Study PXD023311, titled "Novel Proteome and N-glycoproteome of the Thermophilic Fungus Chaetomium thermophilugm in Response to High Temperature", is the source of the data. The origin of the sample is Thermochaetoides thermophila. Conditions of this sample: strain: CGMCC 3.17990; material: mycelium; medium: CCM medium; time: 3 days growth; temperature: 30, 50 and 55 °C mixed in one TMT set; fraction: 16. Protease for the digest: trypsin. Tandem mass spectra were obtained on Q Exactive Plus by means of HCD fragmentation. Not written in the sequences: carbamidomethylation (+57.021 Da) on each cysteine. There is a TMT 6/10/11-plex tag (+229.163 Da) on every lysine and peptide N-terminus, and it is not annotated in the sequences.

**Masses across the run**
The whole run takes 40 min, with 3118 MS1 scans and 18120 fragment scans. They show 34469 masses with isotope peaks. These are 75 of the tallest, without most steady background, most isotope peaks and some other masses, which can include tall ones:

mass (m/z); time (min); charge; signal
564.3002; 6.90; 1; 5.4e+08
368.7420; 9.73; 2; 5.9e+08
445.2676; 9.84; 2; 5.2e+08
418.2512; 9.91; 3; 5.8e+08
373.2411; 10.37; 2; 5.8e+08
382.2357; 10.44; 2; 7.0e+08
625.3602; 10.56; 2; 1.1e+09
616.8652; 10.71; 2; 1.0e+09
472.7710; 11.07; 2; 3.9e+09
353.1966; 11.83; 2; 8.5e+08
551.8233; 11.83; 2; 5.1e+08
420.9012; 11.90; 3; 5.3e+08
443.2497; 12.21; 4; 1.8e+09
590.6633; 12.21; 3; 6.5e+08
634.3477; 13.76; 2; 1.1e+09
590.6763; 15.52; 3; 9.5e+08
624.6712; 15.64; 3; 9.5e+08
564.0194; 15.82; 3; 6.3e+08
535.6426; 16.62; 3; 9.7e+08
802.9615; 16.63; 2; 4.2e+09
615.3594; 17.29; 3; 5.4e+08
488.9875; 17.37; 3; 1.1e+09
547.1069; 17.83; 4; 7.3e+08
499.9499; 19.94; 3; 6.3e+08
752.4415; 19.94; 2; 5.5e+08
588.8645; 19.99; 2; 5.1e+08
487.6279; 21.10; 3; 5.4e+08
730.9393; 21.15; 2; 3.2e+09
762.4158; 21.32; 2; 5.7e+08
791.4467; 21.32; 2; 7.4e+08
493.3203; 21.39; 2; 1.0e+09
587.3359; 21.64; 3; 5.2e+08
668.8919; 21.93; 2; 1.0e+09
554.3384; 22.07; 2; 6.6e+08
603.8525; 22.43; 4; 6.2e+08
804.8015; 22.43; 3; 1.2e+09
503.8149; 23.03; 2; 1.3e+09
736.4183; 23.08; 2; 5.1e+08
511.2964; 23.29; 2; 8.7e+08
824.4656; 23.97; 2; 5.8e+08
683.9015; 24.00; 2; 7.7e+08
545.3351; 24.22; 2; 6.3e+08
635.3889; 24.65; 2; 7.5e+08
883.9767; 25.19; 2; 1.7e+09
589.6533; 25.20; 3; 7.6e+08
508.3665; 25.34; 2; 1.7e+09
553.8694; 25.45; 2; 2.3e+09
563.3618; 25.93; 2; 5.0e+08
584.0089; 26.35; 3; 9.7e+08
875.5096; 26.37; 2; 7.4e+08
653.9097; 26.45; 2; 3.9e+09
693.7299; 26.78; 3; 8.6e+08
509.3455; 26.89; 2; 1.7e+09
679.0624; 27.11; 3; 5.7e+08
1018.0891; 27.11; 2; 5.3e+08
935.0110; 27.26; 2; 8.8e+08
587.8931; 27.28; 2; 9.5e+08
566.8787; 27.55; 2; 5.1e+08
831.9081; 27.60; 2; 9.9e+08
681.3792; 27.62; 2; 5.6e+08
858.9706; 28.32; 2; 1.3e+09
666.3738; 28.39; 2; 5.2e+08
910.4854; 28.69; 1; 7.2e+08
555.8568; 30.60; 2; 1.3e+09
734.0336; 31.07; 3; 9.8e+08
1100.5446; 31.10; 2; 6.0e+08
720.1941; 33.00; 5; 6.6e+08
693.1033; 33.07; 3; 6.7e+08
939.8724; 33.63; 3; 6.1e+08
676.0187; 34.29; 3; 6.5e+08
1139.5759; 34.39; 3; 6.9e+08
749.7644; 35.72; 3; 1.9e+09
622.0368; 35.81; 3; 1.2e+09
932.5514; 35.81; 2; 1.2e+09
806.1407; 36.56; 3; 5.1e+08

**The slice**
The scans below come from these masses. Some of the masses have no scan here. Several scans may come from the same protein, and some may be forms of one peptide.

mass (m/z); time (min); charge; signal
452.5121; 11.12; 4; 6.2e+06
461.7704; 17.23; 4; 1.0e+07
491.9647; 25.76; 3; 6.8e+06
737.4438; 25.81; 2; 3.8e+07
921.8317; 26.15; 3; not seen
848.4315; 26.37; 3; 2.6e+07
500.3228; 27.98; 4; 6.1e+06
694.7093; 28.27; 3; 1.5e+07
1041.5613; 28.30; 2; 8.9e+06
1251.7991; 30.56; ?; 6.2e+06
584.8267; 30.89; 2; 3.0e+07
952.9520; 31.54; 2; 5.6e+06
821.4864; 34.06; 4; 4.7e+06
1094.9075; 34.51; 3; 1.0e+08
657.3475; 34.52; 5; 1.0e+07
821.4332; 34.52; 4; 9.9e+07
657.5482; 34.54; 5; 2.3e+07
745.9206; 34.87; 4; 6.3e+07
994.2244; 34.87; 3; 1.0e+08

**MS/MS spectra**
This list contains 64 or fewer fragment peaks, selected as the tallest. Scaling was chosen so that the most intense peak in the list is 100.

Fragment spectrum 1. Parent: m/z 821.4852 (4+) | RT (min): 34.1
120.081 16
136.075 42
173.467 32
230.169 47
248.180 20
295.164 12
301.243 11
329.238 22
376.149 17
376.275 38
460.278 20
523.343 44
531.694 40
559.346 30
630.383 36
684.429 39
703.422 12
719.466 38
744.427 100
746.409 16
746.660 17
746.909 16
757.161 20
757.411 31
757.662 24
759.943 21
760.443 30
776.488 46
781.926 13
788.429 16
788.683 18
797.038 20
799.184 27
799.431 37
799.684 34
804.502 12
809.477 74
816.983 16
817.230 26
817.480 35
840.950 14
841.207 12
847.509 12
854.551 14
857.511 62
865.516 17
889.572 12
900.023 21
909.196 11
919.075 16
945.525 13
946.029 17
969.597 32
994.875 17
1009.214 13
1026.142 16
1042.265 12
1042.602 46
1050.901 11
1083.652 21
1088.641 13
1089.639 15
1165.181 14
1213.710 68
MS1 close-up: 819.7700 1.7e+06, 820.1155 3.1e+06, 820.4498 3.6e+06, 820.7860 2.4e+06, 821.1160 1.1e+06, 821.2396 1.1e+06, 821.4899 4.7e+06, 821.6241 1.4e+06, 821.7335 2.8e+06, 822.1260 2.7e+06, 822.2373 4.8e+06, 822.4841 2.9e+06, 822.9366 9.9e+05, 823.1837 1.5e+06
Proposed peptides:
1. VMVANLPYDLTEDKLKELFK - 0.99
What each peak is:
120.081 16 imm. F
136.075 42 imm. Y
173.467 32 unknown
230.169 47 cleaved tag
248.180 20 unknown
295.164 12 unknown
301.243 11 a1
329.238 22 b1
376.149 17 int PYD
376.275 38 y1
460.278 20 b2
523.343 44 y2
531.694 40 y7+++
559.346 30 b3
630.383 36 b4
684.429 39 y11+++
703.422 12 unknown
719.466 38 unknown
744.427 100 b5
746.409 16 unknown
746.660 17 unknown
746.909 16 unknown
757.161 20 unknown
757.411 31 unknown
757.662 24 unknown
759.943 21 unknown
760.443 30 unknown
776.488 46 unknown
781.926 13 unknown
788.429 16 unknown
788.683 18 unknown
797.038 20 y7++
799.184 27 unknown
799.431 37 unknown
799.684 34 unknown
804.502 12 unknown
809.477 74 y14+++
816.983 16 p-H2O++++
817.230 26 p-NH3++++
817.480 35 p-NH3++++ isotope
840.950 14 unknown
841.207 12 unknown
847.509 12 unknown
854.551 14 y8++
857.511 62 b6
865.516 17 unknown
889.572 12 unknown
900.023 21 unknown
909.196 11 unknown
919.075 16 y9++
945.525 13 unknown
946.029 17 unknown
969.597 32 y10++
994.875 17 unknown
1009.214 13 unknown
1026.142 16 y11++
1042.265 12 unknown
1042.602 46 unknown
1050.901 11 unknown
1083.652 21 y12++
1088.641 13 unknown
1089.639 15 unknown
1165.181 14 y13++
1213.710 68 y14++

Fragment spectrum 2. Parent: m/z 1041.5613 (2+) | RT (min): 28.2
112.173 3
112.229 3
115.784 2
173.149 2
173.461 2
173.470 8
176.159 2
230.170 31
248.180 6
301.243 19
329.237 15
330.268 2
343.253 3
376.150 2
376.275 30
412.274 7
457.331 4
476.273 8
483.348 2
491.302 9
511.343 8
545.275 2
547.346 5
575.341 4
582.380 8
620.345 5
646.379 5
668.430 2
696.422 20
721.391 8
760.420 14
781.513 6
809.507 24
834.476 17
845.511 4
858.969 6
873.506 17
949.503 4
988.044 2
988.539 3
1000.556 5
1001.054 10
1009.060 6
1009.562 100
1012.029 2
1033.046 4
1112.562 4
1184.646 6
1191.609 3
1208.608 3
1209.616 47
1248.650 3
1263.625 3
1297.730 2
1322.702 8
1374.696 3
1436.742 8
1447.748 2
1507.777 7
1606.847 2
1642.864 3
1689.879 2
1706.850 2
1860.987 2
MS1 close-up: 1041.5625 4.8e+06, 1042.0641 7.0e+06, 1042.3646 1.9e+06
Proposed peptides:
1. VM[Oxidation]VANLPYDLTEDK - 0.99
What each peak is:
112.173 3 unknown
112.229 3 unknown
115.784 2 unknown
173.149 2 unknown
173.461 2 unknown
173.470 8 unknown
176.159 2 unknown
230.170 31 cleaved tag
248.180 6 unknown
301.243 19 a1
329.237 15 b1
330.268 2 unknown
343.253 3 unknown
376.150 2 int PYD
376.275 30 y1
412.274 7 b2-CH4SO
457.331 4 unknown
476.273 8 b2
483.348 2 unknown
491.302 9 y2
511.343 8 b3-CH4SO
545.275 2 unknown
547.346 5 a3
575.341 4 b3
582.380 8 b4-CH4SO
620.345 5 y3
646.379 5 b4
668.430 2 unknown
696.422 20 b5-CH4SO
721.391 8 y4
760.420 14 b5
781.513 6 unknown
809.507 24 b6-CH4SO
834.476 17 y5
845.511 4 a6
858.969 6 unknown
873.506 17 b6
949.503 4 y6
988.044 2 unknown
988.539 3 unknown
1000.556 5 unknown
1001.054 10 unknown
1009.060 6 unknown
1009.562 100 p-CH4SO++
1012.029 2 unknown
1033.046 4 p-NH3++
1112.562 4 y7
1184.646 6 b9-CH4SO
1191.609 3 y8-H2O
1208.608 3 unknown
1209.616 47 y8
1248.650 3 b9
1263.625 3 unknown
1297.730 2 b10-CH4SO
1322.702 8 y9
1374.696 3 unknown
1436.742 8 y10
1447.748 2 unknown
1507.777 7 y11
1606.847 2 y12
1642.864 3 unknown
1689.879 2 y13-CH4SO
1706.850 2 b13
1860.987 2 unknown

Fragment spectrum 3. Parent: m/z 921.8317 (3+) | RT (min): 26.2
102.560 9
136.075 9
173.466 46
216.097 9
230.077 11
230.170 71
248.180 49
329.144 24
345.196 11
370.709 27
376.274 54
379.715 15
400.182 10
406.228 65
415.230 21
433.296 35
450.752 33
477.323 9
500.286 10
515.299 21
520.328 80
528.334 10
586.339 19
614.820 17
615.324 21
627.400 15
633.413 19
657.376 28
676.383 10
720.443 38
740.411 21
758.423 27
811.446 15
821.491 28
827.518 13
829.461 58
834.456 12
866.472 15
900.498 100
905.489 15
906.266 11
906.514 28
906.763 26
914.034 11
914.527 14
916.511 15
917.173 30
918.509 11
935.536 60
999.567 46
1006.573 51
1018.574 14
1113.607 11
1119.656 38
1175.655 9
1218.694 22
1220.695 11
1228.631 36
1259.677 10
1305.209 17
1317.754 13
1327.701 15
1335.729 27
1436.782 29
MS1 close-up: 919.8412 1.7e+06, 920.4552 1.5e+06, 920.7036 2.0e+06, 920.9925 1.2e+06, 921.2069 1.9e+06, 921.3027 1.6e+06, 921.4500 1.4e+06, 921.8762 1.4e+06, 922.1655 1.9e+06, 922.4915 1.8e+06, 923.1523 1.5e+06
Proposed peptides:
1. VADAATAAVNDVTN[Deamidated]TLANTSISGK - 0.85
2. VADAATAAVNDVTNTLANTSISGK with an M+1 precursor - 0.05
What each peak is, taking the likeliest candidate:
102.560 9 unknown
136.075 9 unknown
173.466 46 unknown
216.097 9 int NT
230.077 11 int ND
230.170 71 cleaved tag
248.180 49 unknown
329.144 24 int VND
345.196 11 unknown
370.709 27 unknown
376.274 54 y1
379.715 15 unknown
400.182 10 int AVND
406.228 65 unknown
415.230 21 unknown
433.296 35 y2
450.752 33 unknown
477.323 9 unknown
500.286 10 unknown
515.299 21 b3
520.328 80 y3
528.334 10 unknown
586.339 19 b4
614.820 17 unknown
615.324 21 unknown
627.400 15 unknown
633.413 19 y4
657.376 28 b5
676.383 10 unknown
720.443 38 y5
740.411 21 b6-H2O
758.423 27 b6
811.446 15 b7-H2O
821.491 28 y6
827.518 13 unknown
829.461 58 b7
834.456 12 unknown
866.472 15 unknown
900.498 100 b8
905.489 15 unknown
906.266 11 unknown
906.514 28 unknown
906.763 26 unknown
914.034 11 unknown
914.527 14 unknown
916.511 15 unknown
917.173 30 unknown
918.509 11 y7-NH3
935.536 60 y7
999.567 46 b9
1006.573 51 y8
1018.574 14 unknown
1113.607 11 b10
1119.656 38 y9
1175.655 9 unknown
1218.694 22 unknown
1220.695 11 y10
1228.631 36 b11
1259.677 10 unknown
1305.209 17 unknown
1317.754 13 unknown
1327.701 15 b12
1335.729 27 y11
1436.782 29 y12

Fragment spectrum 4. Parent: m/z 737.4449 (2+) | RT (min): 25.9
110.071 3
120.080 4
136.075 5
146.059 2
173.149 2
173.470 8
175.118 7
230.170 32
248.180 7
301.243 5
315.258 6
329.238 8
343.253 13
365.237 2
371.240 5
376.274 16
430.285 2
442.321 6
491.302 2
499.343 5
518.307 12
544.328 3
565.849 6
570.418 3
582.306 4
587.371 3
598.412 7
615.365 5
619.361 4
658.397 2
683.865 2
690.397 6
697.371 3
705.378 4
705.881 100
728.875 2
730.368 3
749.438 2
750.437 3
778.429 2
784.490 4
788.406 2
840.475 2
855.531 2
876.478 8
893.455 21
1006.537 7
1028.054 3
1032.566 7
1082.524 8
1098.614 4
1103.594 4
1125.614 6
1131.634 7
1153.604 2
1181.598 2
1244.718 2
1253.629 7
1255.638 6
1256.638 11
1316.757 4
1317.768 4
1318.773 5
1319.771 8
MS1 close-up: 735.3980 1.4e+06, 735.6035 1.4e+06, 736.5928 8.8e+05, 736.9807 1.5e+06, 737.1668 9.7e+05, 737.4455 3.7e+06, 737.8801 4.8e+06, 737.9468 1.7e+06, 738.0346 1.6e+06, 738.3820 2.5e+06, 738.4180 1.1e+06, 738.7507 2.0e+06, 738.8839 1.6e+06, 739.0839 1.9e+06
Proposed peptides:
1. IVGVWAQDK - 0.99
What each peak is:
110.071 3 unknown
120.080 4 unknown
136.075 5 unknown
146.059 2 unknown
173.149 2 unknown
173.470 8 unknown
175.118 7 unknown
230.170 32 cleaved tag
248.180 7 unknown
301.243 5 unknown
315.258 6 a1
329.238 8 unknown
343.253 13 b1
365.237 2 unknown
371.240 5 unknown
376.274 16 y1
430.285 2 unknown
442.321 6 b2
491.302 2 y2
499.343 5 b3
518.307 12 unknown
544.328 3 unknown
565.849 6 unknown
570.418 3 a4
582.306 4 unknown
587.371 3 unknown
598.412 7 b4
615.365 5 unknown
619.361 4 y3
658.397 2 unknown
683.865 2 unknown
690.397 6 y4
697.371 3 unknown
705.378 4 unknown
705.881 100 unknown
728.875 2 unknown
730.368 3 unknown
749.438 2 unknown
750.437 3 unknown
778.429 2 unknown
784.490 4 b5
788.406 2 unknown
840.475 2 unknown
855.531 2 b6
876.478 8 y5
893.455 21 unknown
1006.537 7 unknown
1028.054 3 unknown
1032.566 7 y7
1082.524 8 unknown
1098.614 4 b8
1103.594 4 unknown
1125.614 6 unknown
1131.634 7 y8
1153.604 2 unknown
1181.598 2 unknown
1244.718 2 unknown
1253.629 7 unknown
1255.638 6 unknown
1256.638 11 unknown
1316.757 4 unknown
1317.768 4 unknown
1318.773 5 unknown
1319.771 8 unknown
Likely interfering peptide: VTNAYDLFM[Oxidation]R, charge 2, m/z 737.88; its peaks: y1 175.118 | b2 430.285 | b3 544.328 | y4 582.306 | b4 615.365 | b5 778.429 | b6 893.455 | b7 1006.537 | b8 1153.604

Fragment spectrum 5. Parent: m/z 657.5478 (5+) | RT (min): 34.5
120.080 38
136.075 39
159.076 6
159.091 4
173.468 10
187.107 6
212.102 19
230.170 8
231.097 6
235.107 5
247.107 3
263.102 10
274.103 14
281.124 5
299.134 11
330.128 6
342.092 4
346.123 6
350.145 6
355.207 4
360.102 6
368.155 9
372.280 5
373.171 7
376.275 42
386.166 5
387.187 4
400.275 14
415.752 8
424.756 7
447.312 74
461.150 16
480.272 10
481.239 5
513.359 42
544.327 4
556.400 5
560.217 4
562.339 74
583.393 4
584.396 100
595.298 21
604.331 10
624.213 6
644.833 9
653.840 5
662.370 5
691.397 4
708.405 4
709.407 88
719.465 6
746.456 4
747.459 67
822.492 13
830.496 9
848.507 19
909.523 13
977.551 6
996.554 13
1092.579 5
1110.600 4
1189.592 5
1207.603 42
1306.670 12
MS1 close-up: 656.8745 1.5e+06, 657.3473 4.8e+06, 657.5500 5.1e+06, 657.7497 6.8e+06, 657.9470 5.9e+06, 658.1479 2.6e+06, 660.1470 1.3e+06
Proposed peptides:
1. GILAYTEDDVVSADLLGNPNSSIFDAK with an M+1 precursor - 0.95
What each peak is:
120.080 38 imm. F
136.075 39 imm. Y
159.076 6 int SA
159.091 4 unknown
173.468 10 unknown
187.107 6 int VS
212.102 19 int NP
230.170 8 cleaved tag
231.097 6 int TE
235.107 5 int AY
247.107 3 unknown
263.102 10 int FD
274.103 14 int SAD
281.124 5 int PNS-H2O
299.134 11 int PNS
330.128 6 int DDV
342.092 4 int EDD-H2O
346.123 6 int TED
350.145 6 unknown
355.207 4 y4++
360.102 6 int EDD
368.155 9 unknown
372.280 5 a2
373.171 7 int VSAD
376.275 42 y1
386.166 5 int PNSS
387.187 4 int SADL
400.275 14 b2
415.752 8 unknown
424.756 7 unknown
447.312 74 y2
461.150 16 int TEDD
480.272 10 unknown
481.239 5 unknown
513.359 42 b3
544.327 4 y3-H2O
556.400 5 a4
560.217 4 unknown
562.339 74 y3
583.393 4 unknown
584.396 100 b4
595.298 21 unknown
604.331 10 y9++
624.213 6 unknown
644.833 9 unknown
653.840 5 unknown
662.370 5 unknown
691.397 4 y4-H2O
708.405 4 unknown
709.407 88 y4
719.465 6 a5
746.456 4 unknown
747.459 67 b5
822.492 13 y5
830.496 9 b6-H2O
848.507 19 b6
909.523 13 y6
977.551 6 b7
996.554 13 y7
1092.579 5 b8
1110.600 4 y8
1189.592 5 b9-H2O
1207.603 42 b9
1306.670 12 b10

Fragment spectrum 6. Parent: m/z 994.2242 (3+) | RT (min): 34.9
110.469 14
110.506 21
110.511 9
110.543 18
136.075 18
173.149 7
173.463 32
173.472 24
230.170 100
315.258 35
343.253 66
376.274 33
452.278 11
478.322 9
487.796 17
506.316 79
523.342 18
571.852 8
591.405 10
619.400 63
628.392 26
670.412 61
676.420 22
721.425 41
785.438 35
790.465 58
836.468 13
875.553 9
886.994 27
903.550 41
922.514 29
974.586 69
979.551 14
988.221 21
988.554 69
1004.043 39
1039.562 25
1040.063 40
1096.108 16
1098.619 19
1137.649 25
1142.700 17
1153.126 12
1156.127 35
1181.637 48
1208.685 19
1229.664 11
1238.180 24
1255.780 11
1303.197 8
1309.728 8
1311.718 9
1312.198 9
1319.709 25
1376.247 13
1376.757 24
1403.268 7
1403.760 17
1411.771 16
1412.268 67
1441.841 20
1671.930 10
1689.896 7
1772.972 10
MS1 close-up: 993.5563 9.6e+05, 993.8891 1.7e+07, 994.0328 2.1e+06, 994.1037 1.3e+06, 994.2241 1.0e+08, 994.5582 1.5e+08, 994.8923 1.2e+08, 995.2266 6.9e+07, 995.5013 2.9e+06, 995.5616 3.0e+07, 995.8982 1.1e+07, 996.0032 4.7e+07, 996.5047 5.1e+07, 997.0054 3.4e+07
Proposed peptides:
1. LYIGNLAYATTEGELKDFFK - 0.99
What each peak is:
110.469 14 unknown
110.506 21 unknown
110.511 9 unknown
110.543 18 unknown
136.075 18 imm. Y
173.149 7 unknown
173.463 32 unknown
173.472 24 unknown
230.170 100 cleaved tag
315.258 35 a1
343.253 66 b1
376.274 33 y1
452.278 11 unknown
478.322 9 a2
487.796 17 unknown
506.316 79 b2
523.342 18 y2
571.852 8 y5++
591.405 10 a3
619.400 63 b3
628.392 26 y6++
670.412 61 y3
676.420 22 b4
721.425 41 y8++
785.438 35 y4
790.465 58 b5
836.468 13 y10++
875.553 9 a6
886.994 27 y11++
903.550 41 b6
922.514 29 y12++
974.586 69 b7
979.551 14 unknown
988.221 21 p-H2O+++
988.554 69 p-NH3+++
1004.043 39 y13++
1039.562 25 y14++
1040.063 40 y14++ isotope
1096.108 16 y15++
1098.619 19 b16++
1137.649 25 b8
1142.700 17 y5
1153.126 12 y16++
1156.127 35 b17++
1181.637 48 y17++
1208.685 19 b9
1229.664 11 b18++
1238.180 24 y18++
1255.780 11 y6
1303.197 8 b19++
1309.728 8 b10
1311.718 9 unknown
1312.198 9 unknown
1319.709 25 y19++
1376.247 13 unknown
1376.757 24 unknown
1403.268 7 unknown
1403.760 17 unknown
1411.771 16 unknown
1412.268 67 unknown
1441.841 20 y8
1671.930 10 y10
1689.896 7 unknown
1772.972 10 y11

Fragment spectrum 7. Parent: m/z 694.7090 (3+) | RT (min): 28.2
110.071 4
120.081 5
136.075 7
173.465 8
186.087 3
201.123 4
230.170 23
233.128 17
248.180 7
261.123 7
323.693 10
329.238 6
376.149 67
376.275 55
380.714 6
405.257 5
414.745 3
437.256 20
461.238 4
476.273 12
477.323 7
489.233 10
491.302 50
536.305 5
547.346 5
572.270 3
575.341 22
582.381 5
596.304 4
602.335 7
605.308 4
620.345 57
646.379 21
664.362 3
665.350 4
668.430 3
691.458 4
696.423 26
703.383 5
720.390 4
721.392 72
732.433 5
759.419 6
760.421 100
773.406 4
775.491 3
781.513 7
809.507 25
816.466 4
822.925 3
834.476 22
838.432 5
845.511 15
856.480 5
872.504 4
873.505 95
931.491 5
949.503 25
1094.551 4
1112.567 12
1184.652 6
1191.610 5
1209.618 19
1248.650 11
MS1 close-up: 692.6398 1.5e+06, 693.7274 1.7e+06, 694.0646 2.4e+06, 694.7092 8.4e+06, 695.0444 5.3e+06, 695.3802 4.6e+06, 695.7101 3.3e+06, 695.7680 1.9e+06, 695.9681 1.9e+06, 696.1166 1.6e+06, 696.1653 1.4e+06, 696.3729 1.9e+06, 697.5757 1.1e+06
The same neutral mass as scan 2, at another charge and at about the same time. Shared peaks include that scan's y1, y2, y3, y4, y5, y6, y7 and y8.
Proposed peptides:
1. VM[Oxidation]VANLPYDLTEDK - 0.99
What each peak is:
110.071 4 unknown
120.081 5 unknown
136.075 7 imm. Y
173.465 8 unknown
186.087 3 int AN
201.123 4 unknown
230.170 23 cleaved tag
233.128 17 int PY-CO
248.180 7 unknown
261.123 7 int PY
323.693 10 unknown
329.238 6 b1
376.149 67 int PYD
376.275 55 y1
380.714 6 unknown
405.257 5 unknown
414.745 3 unknown
437.256 20 unknown
461.238 4 unknown
476.273 12 b2
477.323 7 unknown
489.233 10 int LPYD
491.302 50 y2
536.305 5 unknown
547.346 5 a3
572.270 3 unknown
575.341 22 b3
582.381 5 b4-CH4SO
596.304 4 y8-H2O++
602.335 7 y3-H2O
605.308 4 y8++
620.345 57 y3
646.379 21 b4
664.362 3 unknown
665.350 4 unknown
668.430 3 unknown
691.458 4 unknown
696.423 26 b5-CH4SO
703.383 5 y4-H2O
720.390 4 unknown
721.392 72 y4
732.433 5 unknown
759.419 6 unknown
760.421 100 b5
773.406 4 unknown
775.491 3 unknown
781.513 7 unknown
809.507 25 b6-CH4SO
816.466 4 y5-H2O
822.925 3 unknown
834.476 22 y5
838.432 5 unknown
845.511 15 a6
856.480 5 b6-NH3
872.504 4 unknown
873.505 95 b6
931.491 5 y6-H2O
949.503 25 y6
1094.551 4 y7-H2O
1112.567 12 y7
1184.652 6 b9-CH4SO
1191.610 5 y8-H2O
1209.618 19 y8
1248.650 11 b9

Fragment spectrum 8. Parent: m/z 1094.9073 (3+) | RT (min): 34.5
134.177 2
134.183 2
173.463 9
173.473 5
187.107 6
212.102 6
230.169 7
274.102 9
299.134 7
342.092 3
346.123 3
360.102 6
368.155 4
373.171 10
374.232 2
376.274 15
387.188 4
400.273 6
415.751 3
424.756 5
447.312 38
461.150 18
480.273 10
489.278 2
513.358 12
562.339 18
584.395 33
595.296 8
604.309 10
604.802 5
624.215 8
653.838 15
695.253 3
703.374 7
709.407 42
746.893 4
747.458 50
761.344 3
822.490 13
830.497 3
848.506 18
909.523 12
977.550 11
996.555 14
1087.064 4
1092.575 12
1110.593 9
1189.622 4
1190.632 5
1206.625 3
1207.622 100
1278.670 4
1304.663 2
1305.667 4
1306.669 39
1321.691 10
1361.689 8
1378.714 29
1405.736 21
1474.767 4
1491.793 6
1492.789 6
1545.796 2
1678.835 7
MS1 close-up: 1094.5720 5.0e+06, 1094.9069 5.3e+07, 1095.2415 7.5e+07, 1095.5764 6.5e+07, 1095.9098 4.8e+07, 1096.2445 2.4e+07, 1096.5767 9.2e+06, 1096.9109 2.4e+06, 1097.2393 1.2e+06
Proposed peptides:
1. GILAYTEDDVVSADLLGNPNSSIFDAK - 0.99
What each peak is:
134.177 2 unknown
134.183 2 unknown
173.463 9 unknown
173.473 5 unknown
187.107 6 int VS
212.102 6 int NP
230.169 7 cleaved tag
274.102 9 int SAD
299.134 7 int PNS
342.092 3 int EDD-H2O
346.123 3 int TED
360.102 6 int EDD
368.155 4 unknown
373.171 10 int VSAD
374.232 2 unknown
376.274 15 y1
387.188 4 int SADL
400.273 6 b2
415.751 3 unknown
424.756 5 unknown
447.312 38 y2
461.150 18 int TEDD
480.273 10 unknown
489.278 2 unknown
513.358 12 b3
562.339 18 y3
584.395 33 b4
595.296 8 unknown
604.309 10 unknown
604.802 5 unknown
624.215 8 unknown
653.838 15 unknown
695.253 3 unknown
703.374 7 unknown
709.407 42 y4
746.893 4 unknown
747.458 50 b5
761.344 3 unknown
822.490 13 y5
830.497 3 b6-H2O
848.506 18 b6
909.523 12 y6
977.550 11 b7
996.555 14 y7
1087.064 4 y19-H2O++
1092.575 12 b8
1110.593 9 y8
1189.622 4 unknown
1190.632 5 y9-NH3
1206.625 3 unknown
1207.622 100 unknown
1278.670 4 a10
1304.663 2 y10-NH3
1305.667 4 unknown
1306.669 39 b10
1321.691 10 y10
1361.689 8 y11-NH3
1378.714 29 y11
1405.736 21 b11
1474.767 4 b12-H2O
1491.793 6 y12
1492.789 6 y12 isotope
1545.796 2 b13-H2O
1678.835 7 b14

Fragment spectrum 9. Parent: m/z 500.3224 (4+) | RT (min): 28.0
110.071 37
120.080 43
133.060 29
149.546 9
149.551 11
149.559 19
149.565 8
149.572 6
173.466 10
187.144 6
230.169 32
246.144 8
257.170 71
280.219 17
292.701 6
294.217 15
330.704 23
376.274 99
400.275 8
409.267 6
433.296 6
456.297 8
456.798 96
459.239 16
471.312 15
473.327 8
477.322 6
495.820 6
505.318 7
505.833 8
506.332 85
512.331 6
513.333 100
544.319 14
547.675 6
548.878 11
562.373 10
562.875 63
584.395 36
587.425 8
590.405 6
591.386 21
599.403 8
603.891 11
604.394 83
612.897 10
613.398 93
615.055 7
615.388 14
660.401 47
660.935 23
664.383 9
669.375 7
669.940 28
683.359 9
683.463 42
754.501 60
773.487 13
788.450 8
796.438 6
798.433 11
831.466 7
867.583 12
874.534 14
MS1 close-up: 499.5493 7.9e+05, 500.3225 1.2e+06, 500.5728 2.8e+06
Proposed peptides:
1. KPLDVITLFHK - 0.99
What each peak is:
110.071 37 imm. H
120.080 43 imm. F
133.060 29 unknown
149.546 9 unknown
149.551 11 unknown
149.559 19 unknown
149.565 8 unknown
149.572 6 unknown
173.466 10 unknown
187.144 6 unknown
230.169 32 cleaved tag
246.144 8 unknown
257.170 71 y2++
280.219 17 unknown
292.701 6 unknown
294.217 15 b1++
330.704 23 y3++
376.274 99 y1
400.275 8 unknown
409.267 6 unknown
433.296 6 unknown
456.297 8 unknown
456.798 96 b4++
459.239 16 unknown
471.312 15 unknown
473.327 8 unknown
477.322 6 unknown
495.820 6 p-H2O++++
505.318 7 unknown
505.833 8 unknown
506.332 85 b5++
512.331 6 unknown
513.333 100 y2
544.319 14 unknown
547.675 6 unknown
548.878 11 unknown
562.373 10 unknown
562.875 63 b6++
584.395 36 unknown
587.425 8 b1
590.405 6 unknown
591.386 21 unknown
599.403 8 unknown
603.891 11 unknown
604.394 83 b7-H2O++
612.897 10 unknown
613.398 93 b7++
615.055 7 unknown
615.388 14 unknown
660.401 47 y3
660.935 23 b8-H2O++
664.383 9 unknown
669.375 7 unknown
669.940 28 b8++
683.359 9 unknown
683.463 42 unknown
754.501 60 unknown
773.487 13 y4
788.450 8 unknown
796.438 6 unknown
798.433 11 unknown
831.466 7 unknown
867.583 12 unknown
874.534 14 y5

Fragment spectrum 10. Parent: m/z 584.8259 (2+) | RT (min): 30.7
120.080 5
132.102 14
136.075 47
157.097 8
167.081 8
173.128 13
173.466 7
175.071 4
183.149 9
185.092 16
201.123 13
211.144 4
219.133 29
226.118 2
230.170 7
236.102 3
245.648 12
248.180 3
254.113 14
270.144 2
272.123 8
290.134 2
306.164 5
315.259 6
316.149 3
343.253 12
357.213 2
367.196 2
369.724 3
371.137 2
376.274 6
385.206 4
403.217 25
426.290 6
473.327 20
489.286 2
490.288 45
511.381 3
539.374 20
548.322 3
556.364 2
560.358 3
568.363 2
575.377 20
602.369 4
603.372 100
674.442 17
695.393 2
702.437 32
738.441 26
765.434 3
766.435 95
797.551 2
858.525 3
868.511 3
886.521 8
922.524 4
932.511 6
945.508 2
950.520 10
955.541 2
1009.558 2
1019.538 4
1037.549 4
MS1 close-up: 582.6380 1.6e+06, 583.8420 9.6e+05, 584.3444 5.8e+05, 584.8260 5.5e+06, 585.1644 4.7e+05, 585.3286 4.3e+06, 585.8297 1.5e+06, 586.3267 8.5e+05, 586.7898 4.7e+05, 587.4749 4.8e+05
Proposed peptides:
1. IM[Oxidation]LYPSSI - 0.99
What each peak is:
120.080 5 unknown
132.102 14 y1
136.075 47 imm. Y
157.097 8 int PS-CO
167.081 8 int PS-H2O
173.128 13 unknown
173.466 7 unknown
175.071 4 int SS
183.149 9 unknown
185.092 16 int PS
201.123 13 y2-H2O
211.144 4 unknown
219.133 29 y2
226.118 2 unknown
230.170 7 cleaved tag
236.102 3 unknown
245.648 12 unknown
248.180 3 unknown
254.113 14 int PSS-H2O
270.144 2 unknown
272.123 8 int PSS
290.134 2 unknown
306.164 5 y3
315.259 6 a1
316.149 3 unknown
343.253 12 b1
357.213 2 unknown
367.196 2 unknown
369.724 3 unknown
371.137 2 unknown
376.274 6 unknown
385.206 4 y4-H2O
403.217 25 y4
426.290 6 b2-CH4SO
473.327 20 unknown
489.286 2 unknown
490.288 45 b2
511.381 3 unknown
539.374 20 b3-CH4SO
548.322 3 unknown
556.364 2 unknown
560.358 3 unknown
568.363 2 unknown
575.377 20 a3
602.369 4 unknown
603.372 100 b3
674.442 17 unknown
695.393 2 unknown
702.437 32 b4-CH4SO
738.441 26 a4
765.434 3 unknown
766.435 95 b4
797.551 2 unknown
858.525 3 unknown
868.511 3 unknown
886.521 8 b6-CH4SO
922.524 4 a6
932.511 6 b6-H2O
945.508 2 unknown
950.520 10 b6
955.541 2 unknown
1009.558 2 a7
1019.538 4 b7-H2O
1037.549 4 b7

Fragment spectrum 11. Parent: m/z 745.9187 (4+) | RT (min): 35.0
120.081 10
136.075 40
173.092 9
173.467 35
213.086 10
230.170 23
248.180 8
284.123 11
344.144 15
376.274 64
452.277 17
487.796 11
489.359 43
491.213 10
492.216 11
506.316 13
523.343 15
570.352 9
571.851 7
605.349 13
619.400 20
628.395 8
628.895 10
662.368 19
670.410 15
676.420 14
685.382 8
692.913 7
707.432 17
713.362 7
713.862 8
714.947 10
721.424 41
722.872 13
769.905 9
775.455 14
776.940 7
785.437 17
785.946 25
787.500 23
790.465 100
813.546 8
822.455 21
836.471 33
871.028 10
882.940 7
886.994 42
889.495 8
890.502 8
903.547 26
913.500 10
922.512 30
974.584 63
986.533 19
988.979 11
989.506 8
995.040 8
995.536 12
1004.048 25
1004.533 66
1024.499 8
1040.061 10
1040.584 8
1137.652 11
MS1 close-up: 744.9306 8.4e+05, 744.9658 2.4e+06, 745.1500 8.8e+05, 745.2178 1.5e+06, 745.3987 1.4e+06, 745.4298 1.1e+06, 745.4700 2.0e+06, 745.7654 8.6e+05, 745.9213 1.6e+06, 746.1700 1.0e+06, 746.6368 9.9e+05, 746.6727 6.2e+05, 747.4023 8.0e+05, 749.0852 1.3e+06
The same neutral mass as scan 6, at another charge and at about the same time. Recurring here: scan 6's y4, y5++, y6++, y8++, y10++, y11++, y12++ and y13++.
Proposed peptides:
1. LYIGNLAYATTEGELKDFFK - 0.99
What each peak is:
120.081 10 imm. F
136.075 40 imm. Y
173.092 9 int AT
173.467 35 unknown
213.086 10 unknown
230.170 23 cleaved tag
248.180 8 unknown
284.123 11 unknown
344.144 15 unknown
376.274 64 y1
452.277 17 unknown
487.796 11 unknown
489.359 43 unknown
491.213 10 unknown
492.216 11 unknown
506.316 13 b2
523.343 15 y2
570.352 9 unknown
571.851 7 y5++
605.349 13 unknown
619.400 20 b3
628.395 8 y6++
628.895 10 y6++ isotope
662.368 19 unknown
670.410 15 y3
676.420 14 b4
685.382 8 unknown
692.913 7 y7++
707.432 17 unknown
713.362 7 unknown
713.862 8 unknown
714.947 10 unknown
721.424 41 y8++
722.872 13 unknown
769.905 9 unknown
775.455 14 unknown
776.940 7 y9-H2O++
785.437 17 y4
785.946 25 y9++
787.500 23 unknown
790.465 100 b5
813.546 8 unknown
822.455 21 unknown
836.471 33 y10++
871.028 10 unknown
882.940 7 unknown
886.994 42 y11++
889.495 8 unknown
890.502 8 unknown
903.547 26 b6
913.500 10 y12-H2O++
922.512 30 y12++
974.584 63 b7
986.533 19 unknown
988.979 11 unknown
989.506 8 unknown
995.040 8 y13-H2O++
995.536 12 y13-NH3++
1004.048 25 y13++
1004.533 66 unknown
1024.499 8 unknown
1040.061 10 unknown
1040.584 8 unknown
1137.652 11 b8

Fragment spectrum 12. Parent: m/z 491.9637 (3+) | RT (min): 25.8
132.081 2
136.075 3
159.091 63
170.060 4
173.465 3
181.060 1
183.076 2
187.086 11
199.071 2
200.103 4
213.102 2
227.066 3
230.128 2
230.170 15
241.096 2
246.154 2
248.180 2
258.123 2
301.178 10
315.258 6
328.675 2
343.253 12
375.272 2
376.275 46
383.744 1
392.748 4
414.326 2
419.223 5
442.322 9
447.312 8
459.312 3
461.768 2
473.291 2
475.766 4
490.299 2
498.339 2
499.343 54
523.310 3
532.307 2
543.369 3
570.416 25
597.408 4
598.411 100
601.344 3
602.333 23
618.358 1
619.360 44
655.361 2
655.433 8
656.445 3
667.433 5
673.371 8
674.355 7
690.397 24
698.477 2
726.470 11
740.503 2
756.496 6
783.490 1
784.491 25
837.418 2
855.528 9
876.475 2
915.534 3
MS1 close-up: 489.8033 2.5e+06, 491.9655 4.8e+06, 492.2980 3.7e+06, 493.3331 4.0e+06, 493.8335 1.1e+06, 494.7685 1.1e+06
The same neutral mass as scan 4, in a different charge state and at about the same time. The peaks in common include scan 4's b3, b4, b5, b6, y1, y3, y4 and y5.
Proposed peptides:
1. IVGVWAQDK - 0.99
What each peak is:
132.081 2 unknown
136.075 3 unknown
159.091 63 imm. W
170.060 4 unknown
173.465 3 unknown
181.060 1 unknown
183.076 2 unknown
187.086 11 unknown
199.071 2 unknown
200.103 4 int AQ
213.102 2 unknown
227.066 3 unknown
230.128 2 int WA-CO
230.170 15 cleaved tag
241.096 2 unknown
246.154 2 y2++
248.180 2 unknown
258.123 2 int WA
301.178 10 y3-H2O++
315.258 6 a1
328.675 2 unknown
343.253 12 b1
375.272 2 unknown
376.275 46 y1
383.744 1 unknown
392.748 4 unknown
414.326 2 a2
419.223 5 unknown
442.322 9 b2
447.312 8 unknown
459.312 3 unknown
461.768 2 unknown
473.291 2 y2-H2O
475.766 4 unknown
490.299 2 unknown
498.339 2 unknown
499.343 54 b3
523.310 3 unknown
532.307 2 unknown
543.369 3 unknown
570.416 25 a4
597.408 4 unknown
598.411 100 b4
601.344 3 y3-H2O
602.333 23 y3-NH3
618.358 1 unknown
619.360 44 y3
655.361 2 unknown
655.433 8 unknown
656.445 3 unknown
667.433 5 unknown
673.371 8 y4-NH3
674.355 7 unknown
690.397 24 y4
698.477 2 unknown
726.470 11 unknown
740.503 2 unknown
756.496 6 a5
783.490 1 unknown
784.491 25 b5
837.418 2 unknown
855.528 9 b6
876.475 2 y5
915.534 3 unknown

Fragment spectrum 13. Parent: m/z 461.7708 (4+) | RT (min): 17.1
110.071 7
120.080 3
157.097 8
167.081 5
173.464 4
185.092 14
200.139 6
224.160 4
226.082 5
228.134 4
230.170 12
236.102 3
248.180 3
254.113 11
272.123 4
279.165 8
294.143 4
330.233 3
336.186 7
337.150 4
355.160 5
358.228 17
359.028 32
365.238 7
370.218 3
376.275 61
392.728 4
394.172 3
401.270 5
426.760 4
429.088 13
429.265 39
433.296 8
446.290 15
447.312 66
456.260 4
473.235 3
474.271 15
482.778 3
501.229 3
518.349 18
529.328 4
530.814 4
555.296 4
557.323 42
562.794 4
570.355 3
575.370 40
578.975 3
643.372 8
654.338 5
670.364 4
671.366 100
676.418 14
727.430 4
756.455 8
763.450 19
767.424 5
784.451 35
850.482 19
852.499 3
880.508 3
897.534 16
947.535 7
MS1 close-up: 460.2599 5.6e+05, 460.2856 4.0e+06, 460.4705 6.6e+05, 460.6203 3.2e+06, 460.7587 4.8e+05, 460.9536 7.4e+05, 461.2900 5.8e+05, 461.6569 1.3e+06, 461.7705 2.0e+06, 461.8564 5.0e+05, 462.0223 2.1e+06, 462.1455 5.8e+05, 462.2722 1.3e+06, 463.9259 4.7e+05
Proposed peptides:
1. GAAQNIIPSSTGAAK - 0.99
What each peak is:
110.071 7 unknown
120.080 3 unknown
157.097 8 int PS-CO
167.081 5 int PS-H2O
173.464 4 unknown
185.092 14 int PS
200.139 6 int NI-CO
224.160 4 y2++
226.082 5 unknown
228.134 4 int NI
230.170 12 cleaved tag
236.102 3 unknown
248.180 3 unknown
254.113 11 int PSS-H2O
272.123 4 int PSS
279.165 8 unknown
294.143 4 unknown
330.233 3 a2
336.186 7 unknown
337.150 4 unknown
355.160 5 unknown
358.228 17 b2
359.028 32 unknown
365.238 7 unknown
370.218 3 unknown
376.275 61 y1
392.728 4 unknown
394.172 3 unknown
401.270 5 a3
426.760 4 unknown
429.088 13 unknown
429.265 39 b3
433.296 8 unknown
446.290 15 unknown
447.312 66 y2
456.260 4 unknown
473.235 3 unknown
474.271 15 y8++
482.778 3 unknown
501.229 3 int PSSTGA
518.349 18 y3
529.328 4 a4
530.814 4 y9++
555.296 4 unknown
557.323 42 b4
562.794 4 unknown
570.355 3 unknown
575.370 40 y4
578.975 3 unknown
643.372 8 a5
654.338 5 b5-NH3
670.364 4 unknown
671.366 100 b5
676.418 14 y5
727.430 4 unknown
756.455 8 a6
763.450 19 y6
767.424 5 b6-NH3
784.451 35 b6
850.482 19 y7
852.499 3 unknown
880.508 3 b7-NH3
897.534 16 b7
947.535 7 y8

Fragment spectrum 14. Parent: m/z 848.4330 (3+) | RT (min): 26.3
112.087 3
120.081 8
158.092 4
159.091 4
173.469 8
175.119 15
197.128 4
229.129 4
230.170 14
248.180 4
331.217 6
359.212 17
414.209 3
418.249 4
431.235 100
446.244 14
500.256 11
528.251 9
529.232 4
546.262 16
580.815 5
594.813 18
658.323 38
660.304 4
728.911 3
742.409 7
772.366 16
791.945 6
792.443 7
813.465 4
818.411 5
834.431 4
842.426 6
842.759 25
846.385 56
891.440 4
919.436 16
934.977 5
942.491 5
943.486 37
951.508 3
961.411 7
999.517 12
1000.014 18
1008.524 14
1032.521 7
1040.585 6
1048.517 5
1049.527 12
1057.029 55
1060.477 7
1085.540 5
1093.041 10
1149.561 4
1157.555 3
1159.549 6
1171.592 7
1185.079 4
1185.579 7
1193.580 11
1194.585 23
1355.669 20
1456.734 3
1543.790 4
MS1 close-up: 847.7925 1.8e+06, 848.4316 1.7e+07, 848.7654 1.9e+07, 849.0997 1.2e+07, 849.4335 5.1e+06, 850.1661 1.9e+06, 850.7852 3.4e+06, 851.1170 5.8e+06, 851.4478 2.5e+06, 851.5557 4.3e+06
Proposed peptides:
1. ESPDNFIRPVVVDWNN[Deamidated]GQAR - 0.99
What each peak is:
112.087 3 imm. R-NH3
120.081 8 imm. F
158.092 4 y1-NH3
159.091 4 imm. W
173.469 8 unknown
175.119 15 y1
197.128 4 int PV
229.129 4 y2-NH3
230.170 14 cleaved tag
248.180 4 unknown
331.217 6 a1
359.212 17 b1
414.209 3 y4-NH3
418.249 4 a2
431.235 100 y4
446.244 14 b2
500.256 11 unknown
528.251 9 unknown
529.232 4 y5-NH3
546.262 16 y5
580.815 5 unknown
594.813 18 b8++
658.323 38 b4
660.304 4 y6
728.911 3 unknown
742.409 7 b11++
772.366 16 b5
791.945 6 b12++
792.443 7 b12++ isotope
813.465 4 unknown
818.411 5 unknown
834.431 4 unknown
842.426 6 p-H2O+++
842.759 25 p-NH3+++
846.385 56 y7
891.440 4 a6
919.436 16 b6
934.977 5 y16-NH3++
942.491 5 b14++
943.486 37 y16++
951.508 3 unknown
961.411 7 y8
999.517 12 b15++
1000.014 18 b15++ isotope
1008.524 14 unknown
1032.521 7 b7
1040.585 6 unknown
1048.517 5 b16-NH3++
1049.527 12 y18++
1057.029 55 b16++
1060.477 7 y9
1085.540 5 b17++
1093.041 10 y19++
1149.561 4 b18++
1157.555 3 unknown
1159.549 6 y10
1171.592 7 b8-NH3
1185.079 4 b19++
1185.579 7 b19++ isotope
1193.580 11 unknown
1194.585 23 unknown
1355.669 20 y12
1456.734 3 unknown
1543.790 4 unknown

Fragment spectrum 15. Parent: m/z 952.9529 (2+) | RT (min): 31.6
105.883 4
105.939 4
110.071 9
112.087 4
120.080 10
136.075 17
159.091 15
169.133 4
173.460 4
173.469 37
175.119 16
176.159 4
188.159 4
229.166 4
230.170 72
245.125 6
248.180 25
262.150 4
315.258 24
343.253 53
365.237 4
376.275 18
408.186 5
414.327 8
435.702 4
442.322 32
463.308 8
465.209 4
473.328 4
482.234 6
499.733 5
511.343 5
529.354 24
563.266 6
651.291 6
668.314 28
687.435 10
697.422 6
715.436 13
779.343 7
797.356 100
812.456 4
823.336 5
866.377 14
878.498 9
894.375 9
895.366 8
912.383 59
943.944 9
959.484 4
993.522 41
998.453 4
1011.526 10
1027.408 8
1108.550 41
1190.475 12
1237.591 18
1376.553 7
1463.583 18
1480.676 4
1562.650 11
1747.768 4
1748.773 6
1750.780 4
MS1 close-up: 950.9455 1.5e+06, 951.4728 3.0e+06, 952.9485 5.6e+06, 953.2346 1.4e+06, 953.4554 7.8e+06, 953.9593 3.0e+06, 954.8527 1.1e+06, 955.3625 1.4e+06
Proposed peptides:
1. LVSWYDN[Deamidated]EWGYSR - 0.99
What each peak is:
105.883 4 unknown
105.939 4 unknown
110.071 9 unknown
112.087 4 imm. R-NH3
120.080 10 unknown
136.075 17 imm. Y
159.091 15 imm. W
169.133 4 unknown
173.460 4 unknown
173.469 37 unknown
175.119 16 y1
176.159 4 unknown
188.159 4 unknown
229.166 4 unknown
230.170 72 cleaved tag
245.125 6 y2-NH3
248.180 25 unknown
262.150 4 y2
315.258 24 a1
343.253 53 b1
365.237 4 unknown
376.275 18 unknown
408.186 5 y3-NH3
414.327 8 a2
435.702 4 unknown
442.322 32 b2
463.308 8 unknown
465.209 4 y4-NH3
473.328 4 unknown
482.234 6 y4
499.733 5 unknown
511.343 5 b3-H2O
529.354 24 b3
563.266 6 unknown
651.291 6 y5-NH3
668.314 28 y5
687.435 10 a4
697.422 6 b4-H2O
715.436 13 b4
779.343 7 y6-H2O
797.356 100 y6
812.456 4 unknown
823.336 5 unknown
866.377 14 unknown
878.498 9 b5
894.375 9 y7-H2O
895.366 8 unknown
912.383 59 y7
943.944 9 p-H2O++
959.484 4 unknown
993.522 41 b6
998.453 4 unknown
1011.526 10 unknown
1027.408 8 y8
1108.550 41 b7
1190.475 12 y9
1237.591 18 b8
1376.553 7 y10
1463.583 18 y11
1480.676 4 unknown
1562.650 11 y12
1747.768 4 unknown
1748.773 6 unknown
1750.780 4 unknown

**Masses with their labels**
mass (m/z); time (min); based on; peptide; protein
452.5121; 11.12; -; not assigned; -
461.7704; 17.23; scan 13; GAAQNIIPSSTGAAK; Glyceraldehyde-3-phosphate dehydrogenase (G0RXZ8)
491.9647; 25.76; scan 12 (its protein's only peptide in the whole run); IVGVWAQDK; NAD-dependent epimerase/dehydratase domain-containing protein (G0SA86) (rests on one peptide)
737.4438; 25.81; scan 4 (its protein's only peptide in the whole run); IVGVWAQDK; NAD-dependent epimerase/dehydratase domain-containing protein (G0SA86) (rests on one peptide)
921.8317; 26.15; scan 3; VADAATAAVNDVTN[Deamidated]TLANTSISGK; RRM domain-containing protein (G0S6C7)
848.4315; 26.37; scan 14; ESPDNFIRPVVVDWNN[Deamidated]GQAR; Thioredoxin-like protein (G0S1Q4)
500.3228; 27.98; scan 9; KPLDVITLFHK; Thioredoxin-like protein (G0S1Q4)
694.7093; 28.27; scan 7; VM[Oxidation]VANLPYDLTEDK; RRM domain-containing protein (G0S6C7)
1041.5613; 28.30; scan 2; VM[Oxidation]VANLPYDLTEDK; RRM domain-containing protein (G0S6C7)
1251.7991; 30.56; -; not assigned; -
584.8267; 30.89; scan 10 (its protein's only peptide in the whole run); IM[Oxidation]LYPSSI; 60S ribosomal protein l33-like protein (G0SCL3) (rests on one peptide)
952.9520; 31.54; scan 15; LVSWYDN[Deamidated]EWGYSR; Glyceraldehyde-3-phosphate dehydrogenase (G0RXZ8)
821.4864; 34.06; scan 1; VMVANLPYDLTEDKLKELFK; RRM domain-containing protein (G0S6C7)
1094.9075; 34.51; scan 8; GILAYTEDDVVSADLLGNPNSSIFDAK; Glyceraldehyde-3-phosphate dehydrogenase (G0RXZ8)
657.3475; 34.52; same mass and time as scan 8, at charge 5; GILAYTEDDVVSADLLGNPNSSIFDAK; Glyceraldehyde-3-phosphate dehydrogenase (G0RXZ8)
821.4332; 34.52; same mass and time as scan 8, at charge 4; GILAYTEDDVVSADLLGNPNSSIFDAK; Glyceraldehyde-3-phosphate dehydrogenase (G0RXZ8)
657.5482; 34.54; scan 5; GILAYTEDDVVSADLLGNPNSSIFDAK with an M+1 precursor; Glyceraldehyde-3-phosphate dehydrogenase (G0RXZ8)
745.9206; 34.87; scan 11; LYIGNLAYATTEGELKDFFK; RRM domain-containing protein (G0S6C7)
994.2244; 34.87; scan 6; LYIGNLAYATTEGELKDFFK; RRM domain-containing protein (G0S6C7)

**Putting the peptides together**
- Scans 1, 2, 3, 6, 7 and 11: 4 peptides of RRM domain-containing protein (CTHT_0034440, G0S6C7, Chaetomium thermophilum). These scans cover residues 8-31, 55-74 and 244-263 of its 369 residues.
- Scans 5, 8, 13 and 15: 3 peptides of Glyceraldehyde-3-phosphate dehydrogenase (CTHT_0004880, G0RXZ8, Chaetomium thermophilum). These scans cover residues 200-214, 271-297 and 309-321 of its 338 residues.
- Scans 9 and 14: 2 peptides of Thioredoxin-like protein (CTHT_0014430, G0S1Q4, Chaetomium thermophilum). These scans cover residues 6-16 and 95-114 of its 131 residues.